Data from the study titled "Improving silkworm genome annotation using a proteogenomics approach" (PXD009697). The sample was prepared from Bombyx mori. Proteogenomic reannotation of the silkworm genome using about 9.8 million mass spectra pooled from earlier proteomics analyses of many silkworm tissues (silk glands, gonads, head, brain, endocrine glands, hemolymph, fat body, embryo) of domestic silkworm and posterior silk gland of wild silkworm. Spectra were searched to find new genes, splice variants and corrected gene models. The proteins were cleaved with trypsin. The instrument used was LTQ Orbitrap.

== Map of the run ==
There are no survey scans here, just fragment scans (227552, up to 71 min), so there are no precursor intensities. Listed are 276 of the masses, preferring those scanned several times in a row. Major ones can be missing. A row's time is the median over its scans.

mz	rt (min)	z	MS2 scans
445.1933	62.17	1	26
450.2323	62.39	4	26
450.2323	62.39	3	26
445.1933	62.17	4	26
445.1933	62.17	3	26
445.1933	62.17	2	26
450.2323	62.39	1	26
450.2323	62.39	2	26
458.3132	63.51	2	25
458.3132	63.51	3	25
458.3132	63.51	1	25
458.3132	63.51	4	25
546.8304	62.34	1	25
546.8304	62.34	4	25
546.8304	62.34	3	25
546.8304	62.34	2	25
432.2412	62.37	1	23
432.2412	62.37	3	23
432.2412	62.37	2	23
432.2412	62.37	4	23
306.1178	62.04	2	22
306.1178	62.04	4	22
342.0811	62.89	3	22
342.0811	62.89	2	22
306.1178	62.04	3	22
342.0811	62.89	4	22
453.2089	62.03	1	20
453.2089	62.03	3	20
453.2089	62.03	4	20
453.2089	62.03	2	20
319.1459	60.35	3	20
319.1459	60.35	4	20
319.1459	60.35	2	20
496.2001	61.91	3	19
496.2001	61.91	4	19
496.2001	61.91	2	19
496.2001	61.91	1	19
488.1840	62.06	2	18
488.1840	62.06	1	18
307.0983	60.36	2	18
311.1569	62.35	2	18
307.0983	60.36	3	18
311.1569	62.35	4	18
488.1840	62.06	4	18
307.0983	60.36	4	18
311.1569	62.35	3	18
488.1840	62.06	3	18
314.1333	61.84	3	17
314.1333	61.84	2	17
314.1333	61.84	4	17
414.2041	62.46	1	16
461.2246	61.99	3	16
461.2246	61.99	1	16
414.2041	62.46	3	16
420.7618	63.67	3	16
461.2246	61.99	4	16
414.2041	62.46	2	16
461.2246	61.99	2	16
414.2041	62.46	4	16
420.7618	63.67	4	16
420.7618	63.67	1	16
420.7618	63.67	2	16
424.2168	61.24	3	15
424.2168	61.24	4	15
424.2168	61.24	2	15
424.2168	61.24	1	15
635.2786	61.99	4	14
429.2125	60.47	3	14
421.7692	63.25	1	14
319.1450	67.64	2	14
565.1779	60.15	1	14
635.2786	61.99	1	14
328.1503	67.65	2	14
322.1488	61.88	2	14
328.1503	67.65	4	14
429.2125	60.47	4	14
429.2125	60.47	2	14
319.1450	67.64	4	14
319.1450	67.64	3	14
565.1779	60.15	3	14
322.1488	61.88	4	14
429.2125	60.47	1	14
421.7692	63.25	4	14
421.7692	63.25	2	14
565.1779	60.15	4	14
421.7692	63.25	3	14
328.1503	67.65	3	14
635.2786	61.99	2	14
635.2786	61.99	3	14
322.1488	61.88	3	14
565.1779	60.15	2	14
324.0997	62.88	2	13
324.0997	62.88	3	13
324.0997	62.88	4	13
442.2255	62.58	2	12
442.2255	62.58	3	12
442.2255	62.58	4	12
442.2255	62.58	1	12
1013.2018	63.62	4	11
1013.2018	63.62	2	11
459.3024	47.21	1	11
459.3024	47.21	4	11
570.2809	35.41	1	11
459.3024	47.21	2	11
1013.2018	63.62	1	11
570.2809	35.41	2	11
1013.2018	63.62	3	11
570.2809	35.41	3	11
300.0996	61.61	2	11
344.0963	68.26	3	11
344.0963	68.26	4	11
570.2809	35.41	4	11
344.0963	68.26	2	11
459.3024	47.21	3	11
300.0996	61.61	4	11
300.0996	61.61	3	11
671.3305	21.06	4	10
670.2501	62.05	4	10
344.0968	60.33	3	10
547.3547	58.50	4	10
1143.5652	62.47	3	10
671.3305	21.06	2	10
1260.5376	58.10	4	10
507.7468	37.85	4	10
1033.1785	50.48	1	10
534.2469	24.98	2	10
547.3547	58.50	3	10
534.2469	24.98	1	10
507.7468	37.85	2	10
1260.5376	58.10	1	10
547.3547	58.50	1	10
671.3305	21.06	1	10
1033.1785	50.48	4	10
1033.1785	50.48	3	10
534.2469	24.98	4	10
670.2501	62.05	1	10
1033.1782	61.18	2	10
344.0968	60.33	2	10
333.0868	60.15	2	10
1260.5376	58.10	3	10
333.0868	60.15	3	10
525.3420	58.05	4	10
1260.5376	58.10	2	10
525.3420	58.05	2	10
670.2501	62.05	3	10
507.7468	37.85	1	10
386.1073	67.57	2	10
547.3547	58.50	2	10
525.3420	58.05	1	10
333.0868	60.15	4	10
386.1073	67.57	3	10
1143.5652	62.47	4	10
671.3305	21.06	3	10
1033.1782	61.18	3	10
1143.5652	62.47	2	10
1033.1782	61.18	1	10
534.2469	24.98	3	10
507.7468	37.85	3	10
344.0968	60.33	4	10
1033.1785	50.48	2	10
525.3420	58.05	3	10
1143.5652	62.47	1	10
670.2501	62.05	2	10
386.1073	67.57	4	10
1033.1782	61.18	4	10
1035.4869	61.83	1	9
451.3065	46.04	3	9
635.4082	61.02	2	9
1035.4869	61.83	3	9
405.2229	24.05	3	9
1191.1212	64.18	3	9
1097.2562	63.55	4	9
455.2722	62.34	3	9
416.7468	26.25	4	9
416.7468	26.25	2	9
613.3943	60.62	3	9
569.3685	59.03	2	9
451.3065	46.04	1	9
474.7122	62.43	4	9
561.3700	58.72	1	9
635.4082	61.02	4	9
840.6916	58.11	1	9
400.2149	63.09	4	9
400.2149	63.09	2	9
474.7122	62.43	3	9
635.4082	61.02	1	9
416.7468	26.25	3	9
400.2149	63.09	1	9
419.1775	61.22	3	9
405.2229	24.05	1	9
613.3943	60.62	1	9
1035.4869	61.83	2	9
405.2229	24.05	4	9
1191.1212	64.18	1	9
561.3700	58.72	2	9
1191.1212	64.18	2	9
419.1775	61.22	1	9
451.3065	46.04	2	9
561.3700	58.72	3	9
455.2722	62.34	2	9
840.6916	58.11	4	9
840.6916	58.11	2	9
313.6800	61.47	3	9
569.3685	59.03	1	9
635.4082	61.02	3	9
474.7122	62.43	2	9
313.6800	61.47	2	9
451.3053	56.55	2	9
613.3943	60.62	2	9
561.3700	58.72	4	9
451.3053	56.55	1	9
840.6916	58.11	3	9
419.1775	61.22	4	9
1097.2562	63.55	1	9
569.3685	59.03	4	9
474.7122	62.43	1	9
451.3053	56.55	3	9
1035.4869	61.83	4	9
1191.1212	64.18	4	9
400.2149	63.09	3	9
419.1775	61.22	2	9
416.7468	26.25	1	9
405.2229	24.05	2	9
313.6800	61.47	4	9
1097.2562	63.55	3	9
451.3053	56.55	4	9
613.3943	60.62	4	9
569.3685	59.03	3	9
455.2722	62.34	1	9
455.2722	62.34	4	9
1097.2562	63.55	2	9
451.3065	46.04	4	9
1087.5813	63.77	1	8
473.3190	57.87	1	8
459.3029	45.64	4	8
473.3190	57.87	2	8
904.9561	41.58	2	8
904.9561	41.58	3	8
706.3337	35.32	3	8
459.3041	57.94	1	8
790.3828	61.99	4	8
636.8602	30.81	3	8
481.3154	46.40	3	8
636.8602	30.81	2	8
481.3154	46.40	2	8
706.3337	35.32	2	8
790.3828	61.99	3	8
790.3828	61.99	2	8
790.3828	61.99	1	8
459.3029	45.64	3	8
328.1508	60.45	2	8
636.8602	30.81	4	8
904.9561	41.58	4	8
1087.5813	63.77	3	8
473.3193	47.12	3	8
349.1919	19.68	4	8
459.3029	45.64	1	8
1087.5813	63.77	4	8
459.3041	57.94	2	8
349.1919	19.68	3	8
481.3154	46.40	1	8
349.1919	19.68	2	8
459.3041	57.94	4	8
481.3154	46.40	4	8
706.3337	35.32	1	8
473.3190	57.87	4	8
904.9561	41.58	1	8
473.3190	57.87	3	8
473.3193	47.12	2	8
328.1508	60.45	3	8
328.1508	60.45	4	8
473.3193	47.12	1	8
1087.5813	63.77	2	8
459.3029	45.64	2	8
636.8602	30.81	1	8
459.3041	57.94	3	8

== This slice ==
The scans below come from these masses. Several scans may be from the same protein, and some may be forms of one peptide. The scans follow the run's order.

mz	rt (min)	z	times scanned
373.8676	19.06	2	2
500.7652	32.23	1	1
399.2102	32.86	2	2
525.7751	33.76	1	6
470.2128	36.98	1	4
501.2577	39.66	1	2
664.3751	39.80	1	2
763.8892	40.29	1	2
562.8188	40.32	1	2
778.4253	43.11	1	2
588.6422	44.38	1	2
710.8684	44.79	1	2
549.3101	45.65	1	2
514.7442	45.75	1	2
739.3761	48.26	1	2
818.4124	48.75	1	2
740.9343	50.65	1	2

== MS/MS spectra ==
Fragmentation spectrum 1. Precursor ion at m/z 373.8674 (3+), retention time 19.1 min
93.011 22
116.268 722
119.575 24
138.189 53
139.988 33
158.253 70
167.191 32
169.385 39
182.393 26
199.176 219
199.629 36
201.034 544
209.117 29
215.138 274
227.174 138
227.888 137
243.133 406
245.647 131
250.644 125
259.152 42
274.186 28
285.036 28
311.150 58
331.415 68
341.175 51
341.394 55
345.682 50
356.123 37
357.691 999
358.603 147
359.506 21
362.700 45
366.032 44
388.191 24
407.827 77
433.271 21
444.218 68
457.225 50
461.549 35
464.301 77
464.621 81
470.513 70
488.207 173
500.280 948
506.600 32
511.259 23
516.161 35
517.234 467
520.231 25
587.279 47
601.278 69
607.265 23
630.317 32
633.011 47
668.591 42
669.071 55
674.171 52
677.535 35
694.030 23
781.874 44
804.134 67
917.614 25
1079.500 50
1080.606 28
Interpretation: unidentified

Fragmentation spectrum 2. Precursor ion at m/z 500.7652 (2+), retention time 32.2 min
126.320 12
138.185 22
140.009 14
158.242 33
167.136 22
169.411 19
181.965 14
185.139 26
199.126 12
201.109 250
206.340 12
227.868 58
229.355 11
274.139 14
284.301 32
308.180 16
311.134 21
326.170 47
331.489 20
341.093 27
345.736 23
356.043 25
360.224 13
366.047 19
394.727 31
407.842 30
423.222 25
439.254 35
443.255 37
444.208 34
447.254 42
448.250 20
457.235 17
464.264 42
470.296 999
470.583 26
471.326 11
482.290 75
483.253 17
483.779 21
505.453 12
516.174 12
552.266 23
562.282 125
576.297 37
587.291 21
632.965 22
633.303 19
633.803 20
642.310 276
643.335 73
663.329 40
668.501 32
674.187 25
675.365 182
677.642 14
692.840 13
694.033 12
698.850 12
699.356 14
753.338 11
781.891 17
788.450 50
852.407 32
Interpretation: N(deam)PILNDVSK
Est. probability: 95%
From: Lipocalin/cytosolic fatty-acid binding domain-containing protein (101745319, A0A8R2AL07)
Peak assignments:
mz,ion
675.365,y6
562.282,y5
788.450,y7
326.170,b3
443.255,y8²⁺
439.254,b4
394.727,y7²⁺

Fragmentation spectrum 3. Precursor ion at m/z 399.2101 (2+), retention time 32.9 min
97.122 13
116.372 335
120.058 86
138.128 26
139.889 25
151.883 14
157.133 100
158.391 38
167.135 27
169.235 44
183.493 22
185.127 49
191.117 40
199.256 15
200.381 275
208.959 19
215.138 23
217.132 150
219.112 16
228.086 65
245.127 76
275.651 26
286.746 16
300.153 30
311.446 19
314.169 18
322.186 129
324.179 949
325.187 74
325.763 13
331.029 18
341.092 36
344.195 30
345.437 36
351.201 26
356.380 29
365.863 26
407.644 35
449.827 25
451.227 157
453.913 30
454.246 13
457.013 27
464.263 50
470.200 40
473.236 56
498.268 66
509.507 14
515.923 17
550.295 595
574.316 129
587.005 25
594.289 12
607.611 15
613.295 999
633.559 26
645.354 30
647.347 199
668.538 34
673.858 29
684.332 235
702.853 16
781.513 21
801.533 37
Interpretation: LADFFGK
Est. probability: 95%
From: Lipocalin/cytosolic fatty-acid binding domain-containing protein (101745319, A0A8R2AL07)
Peak assignments:
mz,ion
613.295,y5
684.332,y6
157.133,a2
498.268,y4
185.127,b2
300.153,b3
351.201,y3
594.289,b5

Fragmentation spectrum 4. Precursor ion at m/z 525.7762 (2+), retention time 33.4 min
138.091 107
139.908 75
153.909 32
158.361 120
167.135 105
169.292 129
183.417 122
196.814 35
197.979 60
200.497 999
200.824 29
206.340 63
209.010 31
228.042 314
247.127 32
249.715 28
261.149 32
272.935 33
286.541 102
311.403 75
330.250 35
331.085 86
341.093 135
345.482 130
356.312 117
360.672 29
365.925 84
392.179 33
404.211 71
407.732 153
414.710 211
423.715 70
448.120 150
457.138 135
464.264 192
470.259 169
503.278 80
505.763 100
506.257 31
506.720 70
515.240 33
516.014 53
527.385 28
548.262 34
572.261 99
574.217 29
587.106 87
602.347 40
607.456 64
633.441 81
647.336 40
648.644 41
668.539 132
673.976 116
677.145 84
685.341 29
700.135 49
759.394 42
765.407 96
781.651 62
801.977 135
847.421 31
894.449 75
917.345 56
Interpretation: GVEYVVEAGK
Est. probability: 90%
From: Lipocalin/cytosolic fatty-acid binding domain-containing protein (A0A8R2AL08)
Peak assignments:
mz,ion
765.407,y7
503.278,y5
894.449,y8
404.211,y4
602.347,y6
647.336,b6
548.262,b5
847.421,b8

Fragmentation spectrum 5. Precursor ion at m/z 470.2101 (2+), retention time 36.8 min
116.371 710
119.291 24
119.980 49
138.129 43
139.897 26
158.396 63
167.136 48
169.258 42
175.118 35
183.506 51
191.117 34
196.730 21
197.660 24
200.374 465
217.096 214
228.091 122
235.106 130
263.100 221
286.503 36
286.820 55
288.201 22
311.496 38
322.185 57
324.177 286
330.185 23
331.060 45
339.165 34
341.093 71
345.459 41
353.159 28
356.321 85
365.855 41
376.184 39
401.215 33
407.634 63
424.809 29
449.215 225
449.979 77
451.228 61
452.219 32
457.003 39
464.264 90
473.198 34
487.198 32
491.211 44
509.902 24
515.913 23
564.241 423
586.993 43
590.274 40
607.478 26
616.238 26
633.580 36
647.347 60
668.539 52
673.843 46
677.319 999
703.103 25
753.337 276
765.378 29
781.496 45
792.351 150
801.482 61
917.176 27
Interpretation: DFIDC[+58.0055]IR
Est. probability: 55%
Runners-up: something unlisted (45%)
From: Glycerol-3-phosphate dehydrogenase [NAD(+)] (692517, A0A8R2HLH5), if the peptide is right
Peak assignments:
mz,ion
677.319,y5
564.241,y4
449.215,y3
263.100,b2
235.106,a2
491.211,b4
376.184,b3
175.118,y1
339.165,y5²⁺
473.198,b4-H2O
288.201,y2

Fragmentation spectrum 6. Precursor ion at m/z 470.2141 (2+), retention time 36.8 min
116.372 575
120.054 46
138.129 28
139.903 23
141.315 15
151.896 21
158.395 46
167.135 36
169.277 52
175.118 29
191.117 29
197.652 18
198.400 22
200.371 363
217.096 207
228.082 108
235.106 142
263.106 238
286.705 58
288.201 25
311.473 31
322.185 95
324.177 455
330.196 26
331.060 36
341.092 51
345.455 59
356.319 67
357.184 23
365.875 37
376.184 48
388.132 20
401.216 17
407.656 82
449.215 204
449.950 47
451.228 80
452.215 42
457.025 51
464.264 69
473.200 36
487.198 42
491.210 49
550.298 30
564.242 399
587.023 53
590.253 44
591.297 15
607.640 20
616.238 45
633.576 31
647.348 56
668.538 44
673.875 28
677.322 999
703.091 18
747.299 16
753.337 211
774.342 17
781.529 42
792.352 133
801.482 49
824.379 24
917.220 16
Interpretation: DFIDC[+58.0055]IR
Est. probability: 80%
Runners-up: something unlisted (20%)
From: Glycerol-3-phosphate dehydrogenase [NAD(+)] (692517, A0A8R2HLH5), if the peptide is right
Peak assignments:
mz,ion
677.322,y5
564.242,y4
449.215,y3
235.106,a2
491.210,b4
376.184,b3
473.200,b4-H2O
175.118,y1
288.201,y2
747.299,b6-H2O

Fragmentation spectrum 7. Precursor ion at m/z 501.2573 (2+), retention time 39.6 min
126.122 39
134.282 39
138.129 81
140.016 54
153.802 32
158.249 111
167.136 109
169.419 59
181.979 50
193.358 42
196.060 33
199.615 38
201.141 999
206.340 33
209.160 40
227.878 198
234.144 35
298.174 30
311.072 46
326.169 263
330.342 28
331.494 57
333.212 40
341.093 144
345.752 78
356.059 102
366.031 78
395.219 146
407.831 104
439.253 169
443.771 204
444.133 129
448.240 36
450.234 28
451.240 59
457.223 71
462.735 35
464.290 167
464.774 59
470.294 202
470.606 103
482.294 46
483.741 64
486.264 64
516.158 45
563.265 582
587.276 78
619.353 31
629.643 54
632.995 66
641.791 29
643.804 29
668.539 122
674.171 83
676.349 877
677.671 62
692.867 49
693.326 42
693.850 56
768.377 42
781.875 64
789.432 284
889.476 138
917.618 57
Compared with scan 2, the neutral mass is about 0.98 Da heavier. Recurring here: scan 2's b3 and b4. Moved by the same mass, divided by the ion's charge: scan 2's y5 to 563.265, y6 to 676.349, y7 to 789.432, y7²⁺ to 395.219.
Interpretation: N(deam)PILN(deam)DVSK
Est. probability: 98%
From: Lipocalin/cytosolic fatty-acid binding domain-containing protein (101745319, A0A8R2AL07)
Peak assignments:
mz,ion
676.349,y6
563.265,y5
789.432,y7
326.169,b3
439.253,b4
395.219,y7²⁺
768.377,b7
333.212,y3
448.240,y4
234.144,y2
196.060,b2-NH3
298.174,a3

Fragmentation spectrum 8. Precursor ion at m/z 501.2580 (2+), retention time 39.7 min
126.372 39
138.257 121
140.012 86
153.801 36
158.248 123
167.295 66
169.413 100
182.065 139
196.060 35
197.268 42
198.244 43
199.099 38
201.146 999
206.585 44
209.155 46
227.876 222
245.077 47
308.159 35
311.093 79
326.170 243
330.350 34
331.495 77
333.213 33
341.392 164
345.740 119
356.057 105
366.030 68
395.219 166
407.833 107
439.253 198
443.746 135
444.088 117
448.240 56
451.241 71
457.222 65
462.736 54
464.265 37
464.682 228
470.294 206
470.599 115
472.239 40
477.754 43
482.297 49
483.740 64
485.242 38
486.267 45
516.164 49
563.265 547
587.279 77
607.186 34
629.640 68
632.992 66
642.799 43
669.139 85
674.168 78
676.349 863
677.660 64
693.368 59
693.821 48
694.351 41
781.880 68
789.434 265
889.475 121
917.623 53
The same precursor as scan 7 and at about the same time. Shared peaks include that scan's b3, b4, y3, y4, y5, y6, y7 and y7²⁺.
Interpretation: N(deam)PILN(deam)DVSK
Est. probability: 99%
From: Lipocalin/cytosolic fatty-acid binding domain-containing protein (101745319, A0A8R2AL07)
Peak assignments:
mz,ion
676.349,y6
563.265,y5
789.434,y7
326.170,b3
439.253,b4
395.219,y7²⁺
443.746,y8²⁺
448.240,y4
308.159,b3-H2O
196.060,b2-NH3
333.213,y3

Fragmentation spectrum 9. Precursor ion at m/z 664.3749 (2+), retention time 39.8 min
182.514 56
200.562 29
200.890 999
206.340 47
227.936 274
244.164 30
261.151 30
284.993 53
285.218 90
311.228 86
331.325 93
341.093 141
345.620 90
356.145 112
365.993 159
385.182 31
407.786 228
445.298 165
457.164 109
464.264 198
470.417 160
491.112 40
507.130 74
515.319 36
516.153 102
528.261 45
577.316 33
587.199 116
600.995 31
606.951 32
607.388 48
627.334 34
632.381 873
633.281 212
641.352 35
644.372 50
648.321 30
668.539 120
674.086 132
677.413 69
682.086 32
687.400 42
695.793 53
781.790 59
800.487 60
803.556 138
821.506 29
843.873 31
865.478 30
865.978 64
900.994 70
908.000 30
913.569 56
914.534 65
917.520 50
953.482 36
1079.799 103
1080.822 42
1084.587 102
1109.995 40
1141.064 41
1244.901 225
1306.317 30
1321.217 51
Interpretation: N(deam)ADIIITATGLPK
Est. probability: 60%
Runners-up: something unlisted (40%)
From: methenyltetrahydrofolate cyclohydrolase (101741628, A0A8R2M678), if the peptide is right
Peak assignments:
mz,ion
1084.587,b11
800.487,y8
913.569,y9
528.261,b5
687.400,y7
953.482,b10-H2O
515.319,y5
641.352,b6
244.164,y2

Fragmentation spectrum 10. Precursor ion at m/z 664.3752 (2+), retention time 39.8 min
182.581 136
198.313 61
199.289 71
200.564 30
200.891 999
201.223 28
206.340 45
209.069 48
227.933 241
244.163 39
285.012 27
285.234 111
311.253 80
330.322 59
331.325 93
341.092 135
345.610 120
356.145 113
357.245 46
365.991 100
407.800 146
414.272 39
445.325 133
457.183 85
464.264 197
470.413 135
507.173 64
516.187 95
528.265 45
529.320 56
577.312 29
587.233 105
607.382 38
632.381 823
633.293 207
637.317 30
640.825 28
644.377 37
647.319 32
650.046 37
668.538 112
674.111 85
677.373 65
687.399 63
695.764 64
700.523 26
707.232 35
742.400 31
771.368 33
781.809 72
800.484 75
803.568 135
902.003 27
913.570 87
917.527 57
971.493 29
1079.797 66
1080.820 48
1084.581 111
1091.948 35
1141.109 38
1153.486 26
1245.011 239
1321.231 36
Interpretation: N(deam)ADIIITATGLPK
Est. probability: 75%
Runners-up: something unlisted (25%)
From: methenyltetrahydrofolate cyclohydrolase (101741628, A0A8R2M678), if the peptide is right
Peak assignments:
mz,ion
1084.581,b11
913.570,y9
800.484,y8
687.399,y7
357.245,y3
528.265,b5
244.163,y2
414.272,y4
742.400,b7
971.493,b10

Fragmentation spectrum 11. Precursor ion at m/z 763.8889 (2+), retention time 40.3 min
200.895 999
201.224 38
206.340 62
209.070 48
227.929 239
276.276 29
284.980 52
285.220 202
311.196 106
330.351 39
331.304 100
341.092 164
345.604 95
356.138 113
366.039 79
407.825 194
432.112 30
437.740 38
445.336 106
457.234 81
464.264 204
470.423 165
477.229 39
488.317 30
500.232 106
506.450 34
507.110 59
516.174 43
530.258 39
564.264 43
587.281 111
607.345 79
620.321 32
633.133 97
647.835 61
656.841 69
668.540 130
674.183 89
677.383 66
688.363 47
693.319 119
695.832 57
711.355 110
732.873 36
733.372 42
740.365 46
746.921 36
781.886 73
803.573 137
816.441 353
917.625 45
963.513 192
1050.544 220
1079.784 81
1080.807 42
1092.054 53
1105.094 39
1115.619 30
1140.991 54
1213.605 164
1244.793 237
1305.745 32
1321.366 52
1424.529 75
Interpretation: DVVYSFPVTVTN(deam)GK
Est. probability: 65%
Runners-up: something unlisted (35%)
From: Malate dehydrogenase (692952, A0A8R2C7F7), if the peptide is right
Peak assignments:
mz,ion
816.441,y8
1050.544,y10
963.513,y9
1213.605,y11
693.319,b6-H2O
656.841,y12²⁺
647.835,y12-H2O²⁺
564.264,b5
477.229,b4
620.321,y6

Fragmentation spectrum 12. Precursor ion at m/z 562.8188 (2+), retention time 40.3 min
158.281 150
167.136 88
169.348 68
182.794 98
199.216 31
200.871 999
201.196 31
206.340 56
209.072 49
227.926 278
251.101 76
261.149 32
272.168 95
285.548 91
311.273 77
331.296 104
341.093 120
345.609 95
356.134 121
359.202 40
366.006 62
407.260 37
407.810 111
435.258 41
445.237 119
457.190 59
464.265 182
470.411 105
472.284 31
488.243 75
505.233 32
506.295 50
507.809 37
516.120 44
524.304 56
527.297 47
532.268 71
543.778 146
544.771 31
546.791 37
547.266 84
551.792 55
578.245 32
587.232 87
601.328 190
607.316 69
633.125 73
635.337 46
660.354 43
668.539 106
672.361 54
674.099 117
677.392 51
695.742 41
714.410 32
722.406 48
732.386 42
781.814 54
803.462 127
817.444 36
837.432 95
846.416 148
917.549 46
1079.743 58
Interpretation: APELLLQ(deam)SPR
Est. probability: 90%
From: Cdc2-related kinase (692764, O17508)
Peak assignments:
mz,ion
601.328,y5
272.168,y2
488.243,y4
524.304,b5
506.295,b5-H2O
527.297,y9²⁺
359.202,y3
714.410,y6

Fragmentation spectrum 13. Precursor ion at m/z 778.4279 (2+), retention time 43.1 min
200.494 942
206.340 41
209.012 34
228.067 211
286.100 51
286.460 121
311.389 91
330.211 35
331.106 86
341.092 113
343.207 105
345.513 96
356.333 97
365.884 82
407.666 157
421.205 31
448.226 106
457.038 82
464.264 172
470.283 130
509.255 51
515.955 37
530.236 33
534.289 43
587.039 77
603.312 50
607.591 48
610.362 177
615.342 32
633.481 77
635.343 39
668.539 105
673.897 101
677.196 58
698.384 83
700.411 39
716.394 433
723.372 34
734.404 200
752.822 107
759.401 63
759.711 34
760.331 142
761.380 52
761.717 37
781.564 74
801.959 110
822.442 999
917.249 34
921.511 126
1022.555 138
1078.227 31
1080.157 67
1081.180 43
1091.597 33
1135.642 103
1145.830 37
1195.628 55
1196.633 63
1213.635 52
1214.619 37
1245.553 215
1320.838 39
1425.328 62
Interpretation: YTGVLTVPDPAVPAR
Est. probability: 90%
From: Lipocalin/cytosolic fatty-acid binding domain-containing protein (A0A8R2AL08)
Peak assignments:
mz,ion
822.442,y8
716.394,b7-H2O
734.404,b7
610.362,y6
1022.555,y10
921.511,y9
343.207,y3
1135.642,y11
1196.633,b12-H2O M+1
1195.628,b12-H2O
1213.635,b12
534.289,b5
635.343,b6
421.205,b4

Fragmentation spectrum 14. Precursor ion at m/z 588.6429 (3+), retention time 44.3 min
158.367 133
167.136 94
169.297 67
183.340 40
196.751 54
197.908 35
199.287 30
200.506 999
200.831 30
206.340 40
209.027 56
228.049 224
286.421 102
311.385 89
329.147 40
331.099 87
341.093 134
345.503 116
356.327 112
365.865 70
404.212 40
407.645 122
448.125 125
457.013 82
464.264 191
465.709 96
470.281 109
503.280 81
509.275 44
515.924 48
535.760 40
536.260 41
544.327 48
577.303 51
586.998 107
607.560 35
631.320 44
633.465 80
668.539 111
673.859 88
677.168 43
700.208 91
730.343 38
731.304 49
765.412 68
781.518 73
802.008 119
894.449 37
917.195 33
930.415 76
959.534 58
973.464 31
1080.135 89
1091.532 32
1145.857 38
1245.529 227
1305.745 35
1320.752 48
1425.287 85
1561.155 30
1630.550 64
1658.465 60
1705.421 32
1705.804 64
Against scan 4, the neutral mass is about 713.37 Da heavier. Shared peaks include scan 4's y4, y5, y7 and y8.
Interpretation: KTGGAIADGVEYVVEAGK
Est. probability: 60%
Runners-up: something unlisted (40%)
From: Lipocalin/cytosolic fatty-acid binding domain-containing protein (A0A8R2AL08), if the peptide is right
Peak assignments:
mz,ion
503.280,y5
765.412,y7
631.320,b13²⁺
404.212,y4
894.449,y8

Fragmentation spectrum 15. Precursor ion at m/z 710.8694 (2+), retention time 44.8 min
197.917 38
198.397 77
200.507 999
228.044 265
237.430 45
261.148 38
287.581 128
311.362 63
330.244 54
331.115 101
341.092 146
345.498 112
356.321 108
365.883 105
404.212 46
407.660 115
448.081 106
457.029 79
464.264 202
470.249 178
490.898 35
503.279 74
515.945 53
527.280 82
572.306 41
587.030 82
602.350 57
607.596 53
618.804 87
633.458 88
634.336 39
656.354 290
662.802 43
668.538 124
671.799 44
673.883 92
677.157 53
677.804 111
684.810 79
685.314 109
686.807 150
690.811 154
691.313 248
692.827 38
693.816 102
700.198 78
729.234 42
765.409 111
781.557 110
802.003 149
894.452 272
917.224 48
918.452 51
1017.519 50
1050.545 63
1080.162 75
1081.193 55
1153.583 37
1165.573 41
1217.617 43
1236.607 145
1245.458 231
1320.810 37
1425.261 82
Compared with scan 4, the neutral mass is about 370.19 Da heavier. Recurring here: scan 4's y4, y5, y6, y7 and y8. Shifted by that mass: scan 4's b5 to 918.452 (b9 here), b6 to 1017.519 (b10 here).
Interpretation: AIADGVEYVVEAGK
Est. probability: 99%
From: Lipocalin/cytosolic fatty-acid binding domain-containing protein (A0A8R2AL08)
Peak assignments:
mz,ion
894.452,y8
1236.607,y12
765.409,y7
618.804,y12²⁺
527.280,b6
503.279,y5
1050.545,y10
602.350,y6
918.452,b9
1017.519,b10
404.212,y4
1165.573,y11

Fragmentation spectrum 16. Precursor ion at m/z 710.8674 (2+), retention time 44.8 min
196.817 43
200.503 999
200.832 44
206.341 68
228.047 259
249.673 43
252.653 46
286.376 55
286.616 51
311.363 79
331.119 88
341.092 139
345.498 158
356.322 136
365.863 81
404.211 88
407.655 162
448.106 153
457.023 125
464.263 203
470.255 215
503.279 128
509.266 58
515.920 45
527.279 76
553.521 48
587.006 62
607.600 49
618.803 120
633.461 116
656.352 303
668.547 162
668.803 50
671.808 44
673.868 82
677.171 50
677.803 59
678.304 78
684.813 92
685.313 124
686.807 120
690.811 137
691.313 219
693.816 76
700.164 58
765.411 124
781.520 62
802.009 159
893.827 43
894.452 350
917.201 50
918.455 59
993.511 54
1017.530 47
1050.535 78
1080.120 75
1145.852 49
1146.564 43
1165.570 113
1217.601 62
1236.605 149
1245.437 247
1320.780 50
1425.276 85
Same precursor as scan 15 and at about the same time. The peaks in common include that scan's y4, y5, y7, y8, y10, y11, y12 and y12²⁺.
Interpretation: AIADGVEYVVEAGK
Est. probability: 99%
From: Lipocalin/cytosolic fatty-acid binding domain-containing protein (A0A8R2AL08)
Peak assignments:
mz,ion
894.452,y8
1236.605,y12
503.279,y5
765.411,y7
618.803,y12²⁺
1165.570,y11
404.211,y4
1050.535,y10
527.279,b6
1217.601,b12
918.455,b9
509.266,b6-H2O
993.511,y9
1017.530,b10
1146.564,b11

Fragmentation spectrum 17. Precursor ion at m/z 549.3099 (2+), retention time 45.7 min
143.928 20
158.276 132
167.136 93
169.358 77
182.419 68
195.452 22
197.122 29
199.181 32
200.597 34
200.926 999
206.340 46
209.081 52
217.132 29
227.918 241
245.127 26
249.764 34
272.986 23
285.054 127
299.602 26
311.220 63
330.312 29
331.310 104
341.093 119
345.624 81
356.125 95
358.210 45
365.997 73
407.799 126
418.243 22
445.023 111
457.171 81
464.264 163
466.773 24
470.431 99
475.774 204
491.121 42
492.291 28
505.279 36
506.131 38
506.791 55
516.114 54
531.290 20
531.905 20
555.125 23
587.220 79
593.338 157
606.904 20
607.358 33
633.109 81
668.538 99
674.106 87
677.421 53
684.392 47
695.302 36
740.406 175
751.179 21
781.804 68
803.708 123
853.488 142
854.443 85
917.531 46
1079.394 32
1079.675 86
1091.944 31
Interpretation: FPLFTAVFR
Est. probability: 99%
From: Glycerol-3-phosphate dehydrogenase [NAD(+)] (692517, A0A8R2HLH5)
Peak assignments:
mz,ion
475.774,y8²⁺
740.406,y6
593.338,y5
853.488,y7
358.210,b3
505.279,b4
217.132,a2
492.291,y4
245.127,b2
466.773,y8-H2O²⁺
418.243,y7-H2O²⁺

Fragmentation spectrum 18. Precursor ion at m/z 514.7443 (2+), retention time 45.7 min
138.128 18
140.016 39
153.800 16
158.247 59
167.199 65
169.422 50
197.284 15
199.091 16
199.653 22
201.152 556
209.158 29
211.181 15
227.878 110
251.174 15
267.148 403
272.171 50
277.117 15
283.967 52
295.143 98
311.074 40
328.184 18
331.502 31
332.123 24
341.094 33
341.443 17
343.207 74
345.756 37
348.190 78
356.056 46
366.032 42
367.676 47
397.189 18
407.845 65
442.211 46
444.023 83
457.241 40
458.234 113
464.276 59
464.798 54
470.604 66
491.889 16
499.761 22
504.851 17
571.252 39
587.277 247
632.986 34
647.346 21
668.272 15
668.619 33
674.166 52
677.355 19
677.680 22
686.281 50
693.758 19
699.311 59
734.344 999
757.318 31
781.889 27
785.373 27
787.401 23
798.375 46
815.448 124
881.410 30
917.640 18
Interpretation: FFFEN(deam)APR
Est. probability: 99%
From: Lipocalin/cytosolic fatty-acid binding domain-containing protein (101745319, A0A8R2AL07)
Peak assignments:
mz,ion
734.344,y6
267.148,a2
587.277,y5
458.234,y4
295.143,b2
343.207,y3
686.281,b5
272.171,y2
367.676,y6²⁺
442.211,b3
571.252,b4
757.318,b6
881.410,y7
668.272,b5-H2O
277.117,int FE

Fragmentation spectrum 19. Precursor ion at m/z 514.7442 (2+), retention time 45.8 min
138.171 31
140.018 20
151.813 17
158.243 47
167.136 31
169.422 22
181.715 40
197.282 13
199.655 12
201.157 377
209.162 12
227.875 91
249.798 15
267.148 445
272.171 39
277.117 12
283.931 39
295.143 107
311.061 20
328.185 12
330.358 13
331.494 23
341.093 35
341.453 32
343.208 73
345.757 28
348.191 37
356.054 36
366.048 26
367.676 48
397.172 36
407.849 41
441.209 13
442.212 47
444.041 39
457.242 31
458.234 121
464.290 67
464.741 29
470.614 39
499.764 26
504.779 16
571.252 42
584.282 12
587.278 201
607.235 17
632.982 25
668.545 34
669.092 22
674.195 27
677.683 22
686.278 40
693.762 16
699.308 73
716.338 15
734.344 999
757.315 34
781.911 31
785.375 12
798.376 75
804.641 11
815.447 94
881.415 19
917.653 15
Same precursor as scan 18 and at about the same time. The peaks in common include scan 18's b6, y2, y3, y4, y5, y6, y6²⁺ and y7.
Interpretation: FFFEN(deam)APR
Est. probability: 99%
From: Lipocalin/cytosolic fatty-acid binding domain-containing protein (101745319, A0A8R2AL07)
Peak assignments:
mz,ion
734.344,y6
267.148,a2
587.278,y5
458.234,y4
295.143,b2
343.208,y3
367.676,y6²⁺
442.212,b3
571.252,b4
686.278,b5
272.171,y2
757.315,b6
881.415,y7
716.338,y6-H2O
441.209,y7²⁺
277.117,int FE

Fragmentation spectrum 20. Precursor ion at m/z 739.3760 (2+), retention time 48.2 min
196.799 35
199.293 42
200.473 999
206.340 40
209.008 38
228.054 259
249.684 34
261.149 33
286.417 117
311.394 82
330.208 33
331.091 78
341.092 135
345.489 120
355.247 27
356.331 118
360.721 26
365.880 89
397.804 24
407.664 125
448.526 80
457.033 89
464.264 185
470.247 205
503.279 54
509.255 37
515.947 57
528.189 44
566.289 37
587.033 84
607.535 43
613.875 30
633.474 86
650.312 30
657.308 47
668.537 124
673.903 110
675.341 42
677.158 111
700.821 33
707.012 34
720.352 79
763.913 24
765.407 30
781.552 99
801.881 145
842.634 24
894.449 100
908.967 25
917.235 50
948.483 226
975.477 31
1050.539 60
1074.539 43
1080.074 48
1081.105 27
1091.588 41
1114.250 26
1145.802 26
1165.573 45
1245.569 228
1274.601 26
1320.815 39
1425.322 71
Against scan 15, this peptide measures about 57.01 Da heavier. Recurring here: that scan's y5, y7, y8, y10 and y11. Moved by the same mass: that scan's b9 to 975.477 (b10 here), b10 to 1074.539 (b11 here).
Interpretation: GAIADGVEYVVEAGK
Est. probability: 90%
From: Lipocalin/cytosolic fatty-acid binding domain-containing protein (A0A8R2AL08)
Peak assignments:
mz,ion
894.449,y8
1050.539,y10
503.279,y5
1165.573,y11
1074.539,b11
675.341,y13²⁺
566.289,b7-H2O
975.477,b10
765.407,y7

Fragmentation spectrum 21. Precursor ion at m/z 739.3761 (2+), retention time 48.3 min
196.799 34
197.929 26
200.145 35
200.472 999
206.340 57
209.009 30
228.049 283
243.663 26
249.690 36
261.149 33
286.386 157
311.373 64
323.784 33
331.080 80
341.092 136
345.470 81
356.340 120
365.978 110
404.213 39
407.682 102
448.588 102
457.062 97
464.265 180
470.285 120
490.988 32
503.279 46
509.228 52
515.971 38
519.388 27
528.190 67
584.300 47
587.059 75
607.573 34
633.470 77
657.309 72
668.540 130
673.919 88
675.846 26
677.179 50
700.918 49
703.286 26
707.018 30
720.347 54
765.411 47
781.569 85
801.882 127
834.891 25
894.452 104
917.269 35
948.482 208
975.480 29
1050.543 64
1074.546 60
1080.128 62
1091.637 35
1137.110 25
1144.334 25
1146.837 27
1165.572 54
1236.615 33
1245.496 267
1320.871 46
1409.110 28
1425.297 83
The same precursor as scan 20 and at about the same time. The peaks in common include that scan's b10, b11, y5, y7, y8, y10 and y11.
Interpretation: GAIADGVEYVVEAGK
Est. probability: 85%
Runners-up: something unlisted (15%)
From: Lipocalin/cytosolic fatty-acid binding domain-containing protein (A0A8R2AL08)
Peak assignments:
mz,ion
894.452,y8
1050.543,y10
1074.546,b11
1165.572,y11
765.411,y7
584.300,b7
503.279,y5
404.213,y4
1236.615,y12
975.480,b10

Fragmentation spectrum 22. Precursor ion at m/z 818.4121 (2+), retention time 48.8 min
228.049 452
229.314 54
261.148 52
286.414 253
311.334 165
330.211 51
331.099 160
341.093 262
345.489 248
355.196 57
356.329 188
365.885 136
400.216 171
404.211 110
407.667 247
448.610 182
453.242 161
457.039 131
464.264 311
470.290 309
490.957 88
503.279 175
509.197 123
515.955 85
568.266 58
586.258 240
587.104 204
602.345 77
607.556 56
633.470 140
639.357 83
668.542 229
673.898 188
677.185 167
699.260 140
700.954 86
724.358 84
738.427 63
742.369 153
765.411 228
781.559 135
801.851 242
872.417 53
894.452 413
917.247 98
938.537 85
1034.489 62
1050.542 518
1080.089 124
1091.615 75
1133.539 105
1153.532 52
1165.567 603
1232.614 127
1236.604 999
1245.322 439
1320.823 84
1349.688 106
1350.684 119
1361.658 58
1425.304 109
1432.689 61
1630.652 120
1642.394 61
Compared with scan 21, this peptide measures about 158.07 Da heavier. Recurring here: scan 21's y4, y5, y7, y8, y10, y11 and y12. Shifted by that mass: that scan's b7 to 742.369 (b9 here), b10 to 1133.539 (b12 here), b11 to 1232.614 (b13 here).
Interpretation: TGGAIADGVEYVVEAGK
Est. probability: 99%
From: Lipocalin/cytosolic fatty-acid binding domain-containing protein (A0A8R2AL08)
Peak assignments:
mz,ion
1236.604,y12
1165.567,y11
1050.542,y10
894.452,y8
765.411,y7
503.279,y5
400.216,b5
453.242,b6-H2O
742.369,b9
1232.614,b13
1350.684,y13 M+1
404.211,y4
1349.688,y13
1133.539,b12
724.358,b9-H2O
602.345,y6
1432.689,b15
1361.658,b14
568.266,b7-H2O

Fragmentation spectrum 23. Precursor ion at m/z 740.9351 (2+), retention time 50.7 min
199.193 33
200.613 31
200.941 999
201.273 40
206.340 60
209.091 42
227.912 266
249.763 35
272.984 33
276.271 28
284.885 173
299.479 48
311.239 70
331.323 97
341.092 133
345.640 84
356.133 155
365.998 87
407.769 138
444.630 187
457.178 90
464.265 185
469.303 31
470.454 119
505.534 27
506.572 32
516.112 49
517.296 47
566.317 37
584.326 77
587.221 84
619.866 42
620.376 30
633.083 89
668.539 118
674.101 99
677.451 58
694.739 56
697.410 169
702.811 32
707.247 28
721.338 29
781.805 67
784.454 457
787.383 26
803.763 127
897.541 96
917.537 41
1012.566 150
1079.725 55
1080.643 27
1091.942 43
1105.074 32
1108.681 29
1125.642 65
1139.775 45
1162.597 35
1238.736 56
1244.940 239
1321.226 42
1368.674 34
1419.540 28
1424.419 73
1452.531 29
Interpretation: IQ(deam)LLDLPGIIEGAK
Est. probability: 85%
Runners-up: something unlisted (15%)
From: GTP-binding protein 128up (A0A8R2QXG6)
Peak assignments:
mz,ion
784.454,y8
697.410,b6
1012.566,y10
897.541,y9
584.326,b5
1125.642,y11
1238.736,y12
517.296,y5
619.866,y12²⁺
566.317,b5-H2O
469.303,b4

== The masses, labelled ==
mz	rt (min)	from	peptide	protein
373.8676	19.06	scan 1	unknown	-
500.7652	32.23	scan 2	N(deam)PILNDVSK	Lipocalin/cytosolic fatty-acid binding domain-containing protein (A0A8R2AL07)
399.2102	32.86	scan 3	LADFFGK	Lipocalin/cytosolic fatty-acid binding domain-containing protein (A0A8R2AL07)
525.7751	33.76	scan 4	GVEYVVEAGK	Lipocalin/cytosolic fatty-acid binding domain-containing protein (A0A8R2AL08)
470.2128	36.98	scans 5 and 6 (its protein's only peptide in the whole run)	DFIDC[+58.0055]IR (uncertain)	Glycerol-3-phosphate dehydrogenase [NAD(+)] (A0A8R2HLH5), if the peptide is right (rests on one peptide)
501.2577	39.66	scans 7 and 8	N(deam)PILN(deam)DVSK	Lipocalin/cytosolic fatty-acid binding domain-containing protein (A0A8R2AL07)
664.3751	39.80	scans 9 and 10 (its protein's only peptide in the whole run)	N(deam)ADIIITATGLPK (uncertain)	methenyltetrahydrofolate cyclohydrolase (A0A8R2M678), if the peptide is right (rests on one peptide)
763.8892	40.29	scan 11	DVVYSFPVTVTN(deam)GK (uncertain)	Malate dehydrogenase (A0A8R2C7F7), if the peptide is right
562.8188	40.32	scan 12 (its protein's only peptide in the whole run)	APELLLQ(deam)SPR	Cdc2-related kinase (O17508) (rests on one peptide)
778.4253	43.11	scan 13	YTGVLTVPDPAVPAR	Lipocalin/cytosolic fatty-acid binding domain-containing protein (A0A8R2AL08)
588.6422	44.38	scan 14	KTGGAIADGVEYVVEAGK (uncertain)	Lipocalin/cytosolic fatty-acid binding domain-containing protein (A0A8R2AL08), if the peptide is right
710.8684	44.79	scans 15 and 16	AIADGVEYVVEAGK	Lipocalin/cytosolic fatty-acid binding domain-containing protein (A0A8R2AL08)
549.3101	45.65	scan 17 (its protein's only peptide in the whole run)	FPLFTAVFR	Glycerol-3-phosphate dehydrogenase [NAD(+)] (A0A8R2HLH5) (rests on one peptide)
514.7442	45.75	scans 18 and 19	FFFEN(deam)APR	Lipocalin/cytosolic fatty-acid binding domain-containing protein (A0A8R2AL07)
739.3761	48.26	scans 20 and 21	GAIADGVEYVVEAGK	Lipocalin/cytosolic fatty-acid binding domain-containing protein (A0A8R2AL08)
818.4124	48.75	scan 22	TGGAIADGVEYVVEAGK	Lipocalin/cytosolic fatty-acid binding domain-containing protein (A0A8R2AL08)
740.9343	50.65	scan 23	IQ(deam)LLDLPGIIEGAK	GTP-binding protein 128up (A0A8R2QXG6)

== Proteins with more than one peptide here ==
- Scans 2, 3, 7, 8, 18 and 19: 3 peptides of Lipocalin/cytosolic fatty-acid binding domain-containing protein (101745319, A0A8R2AL07). These scans cover residues 37-43, 108-115 and 159-167 of its 213 residues.
- Scans 4, 13, 15, 16, 20, 21 and 22: 5 peptides of Lipocalin/cytosolic fatty-acid binding domain-containing protein (A0A8R2AL08). These scans cover residues 92-106 and 219-235 of its 269 residues. Scan 14 may belong here too.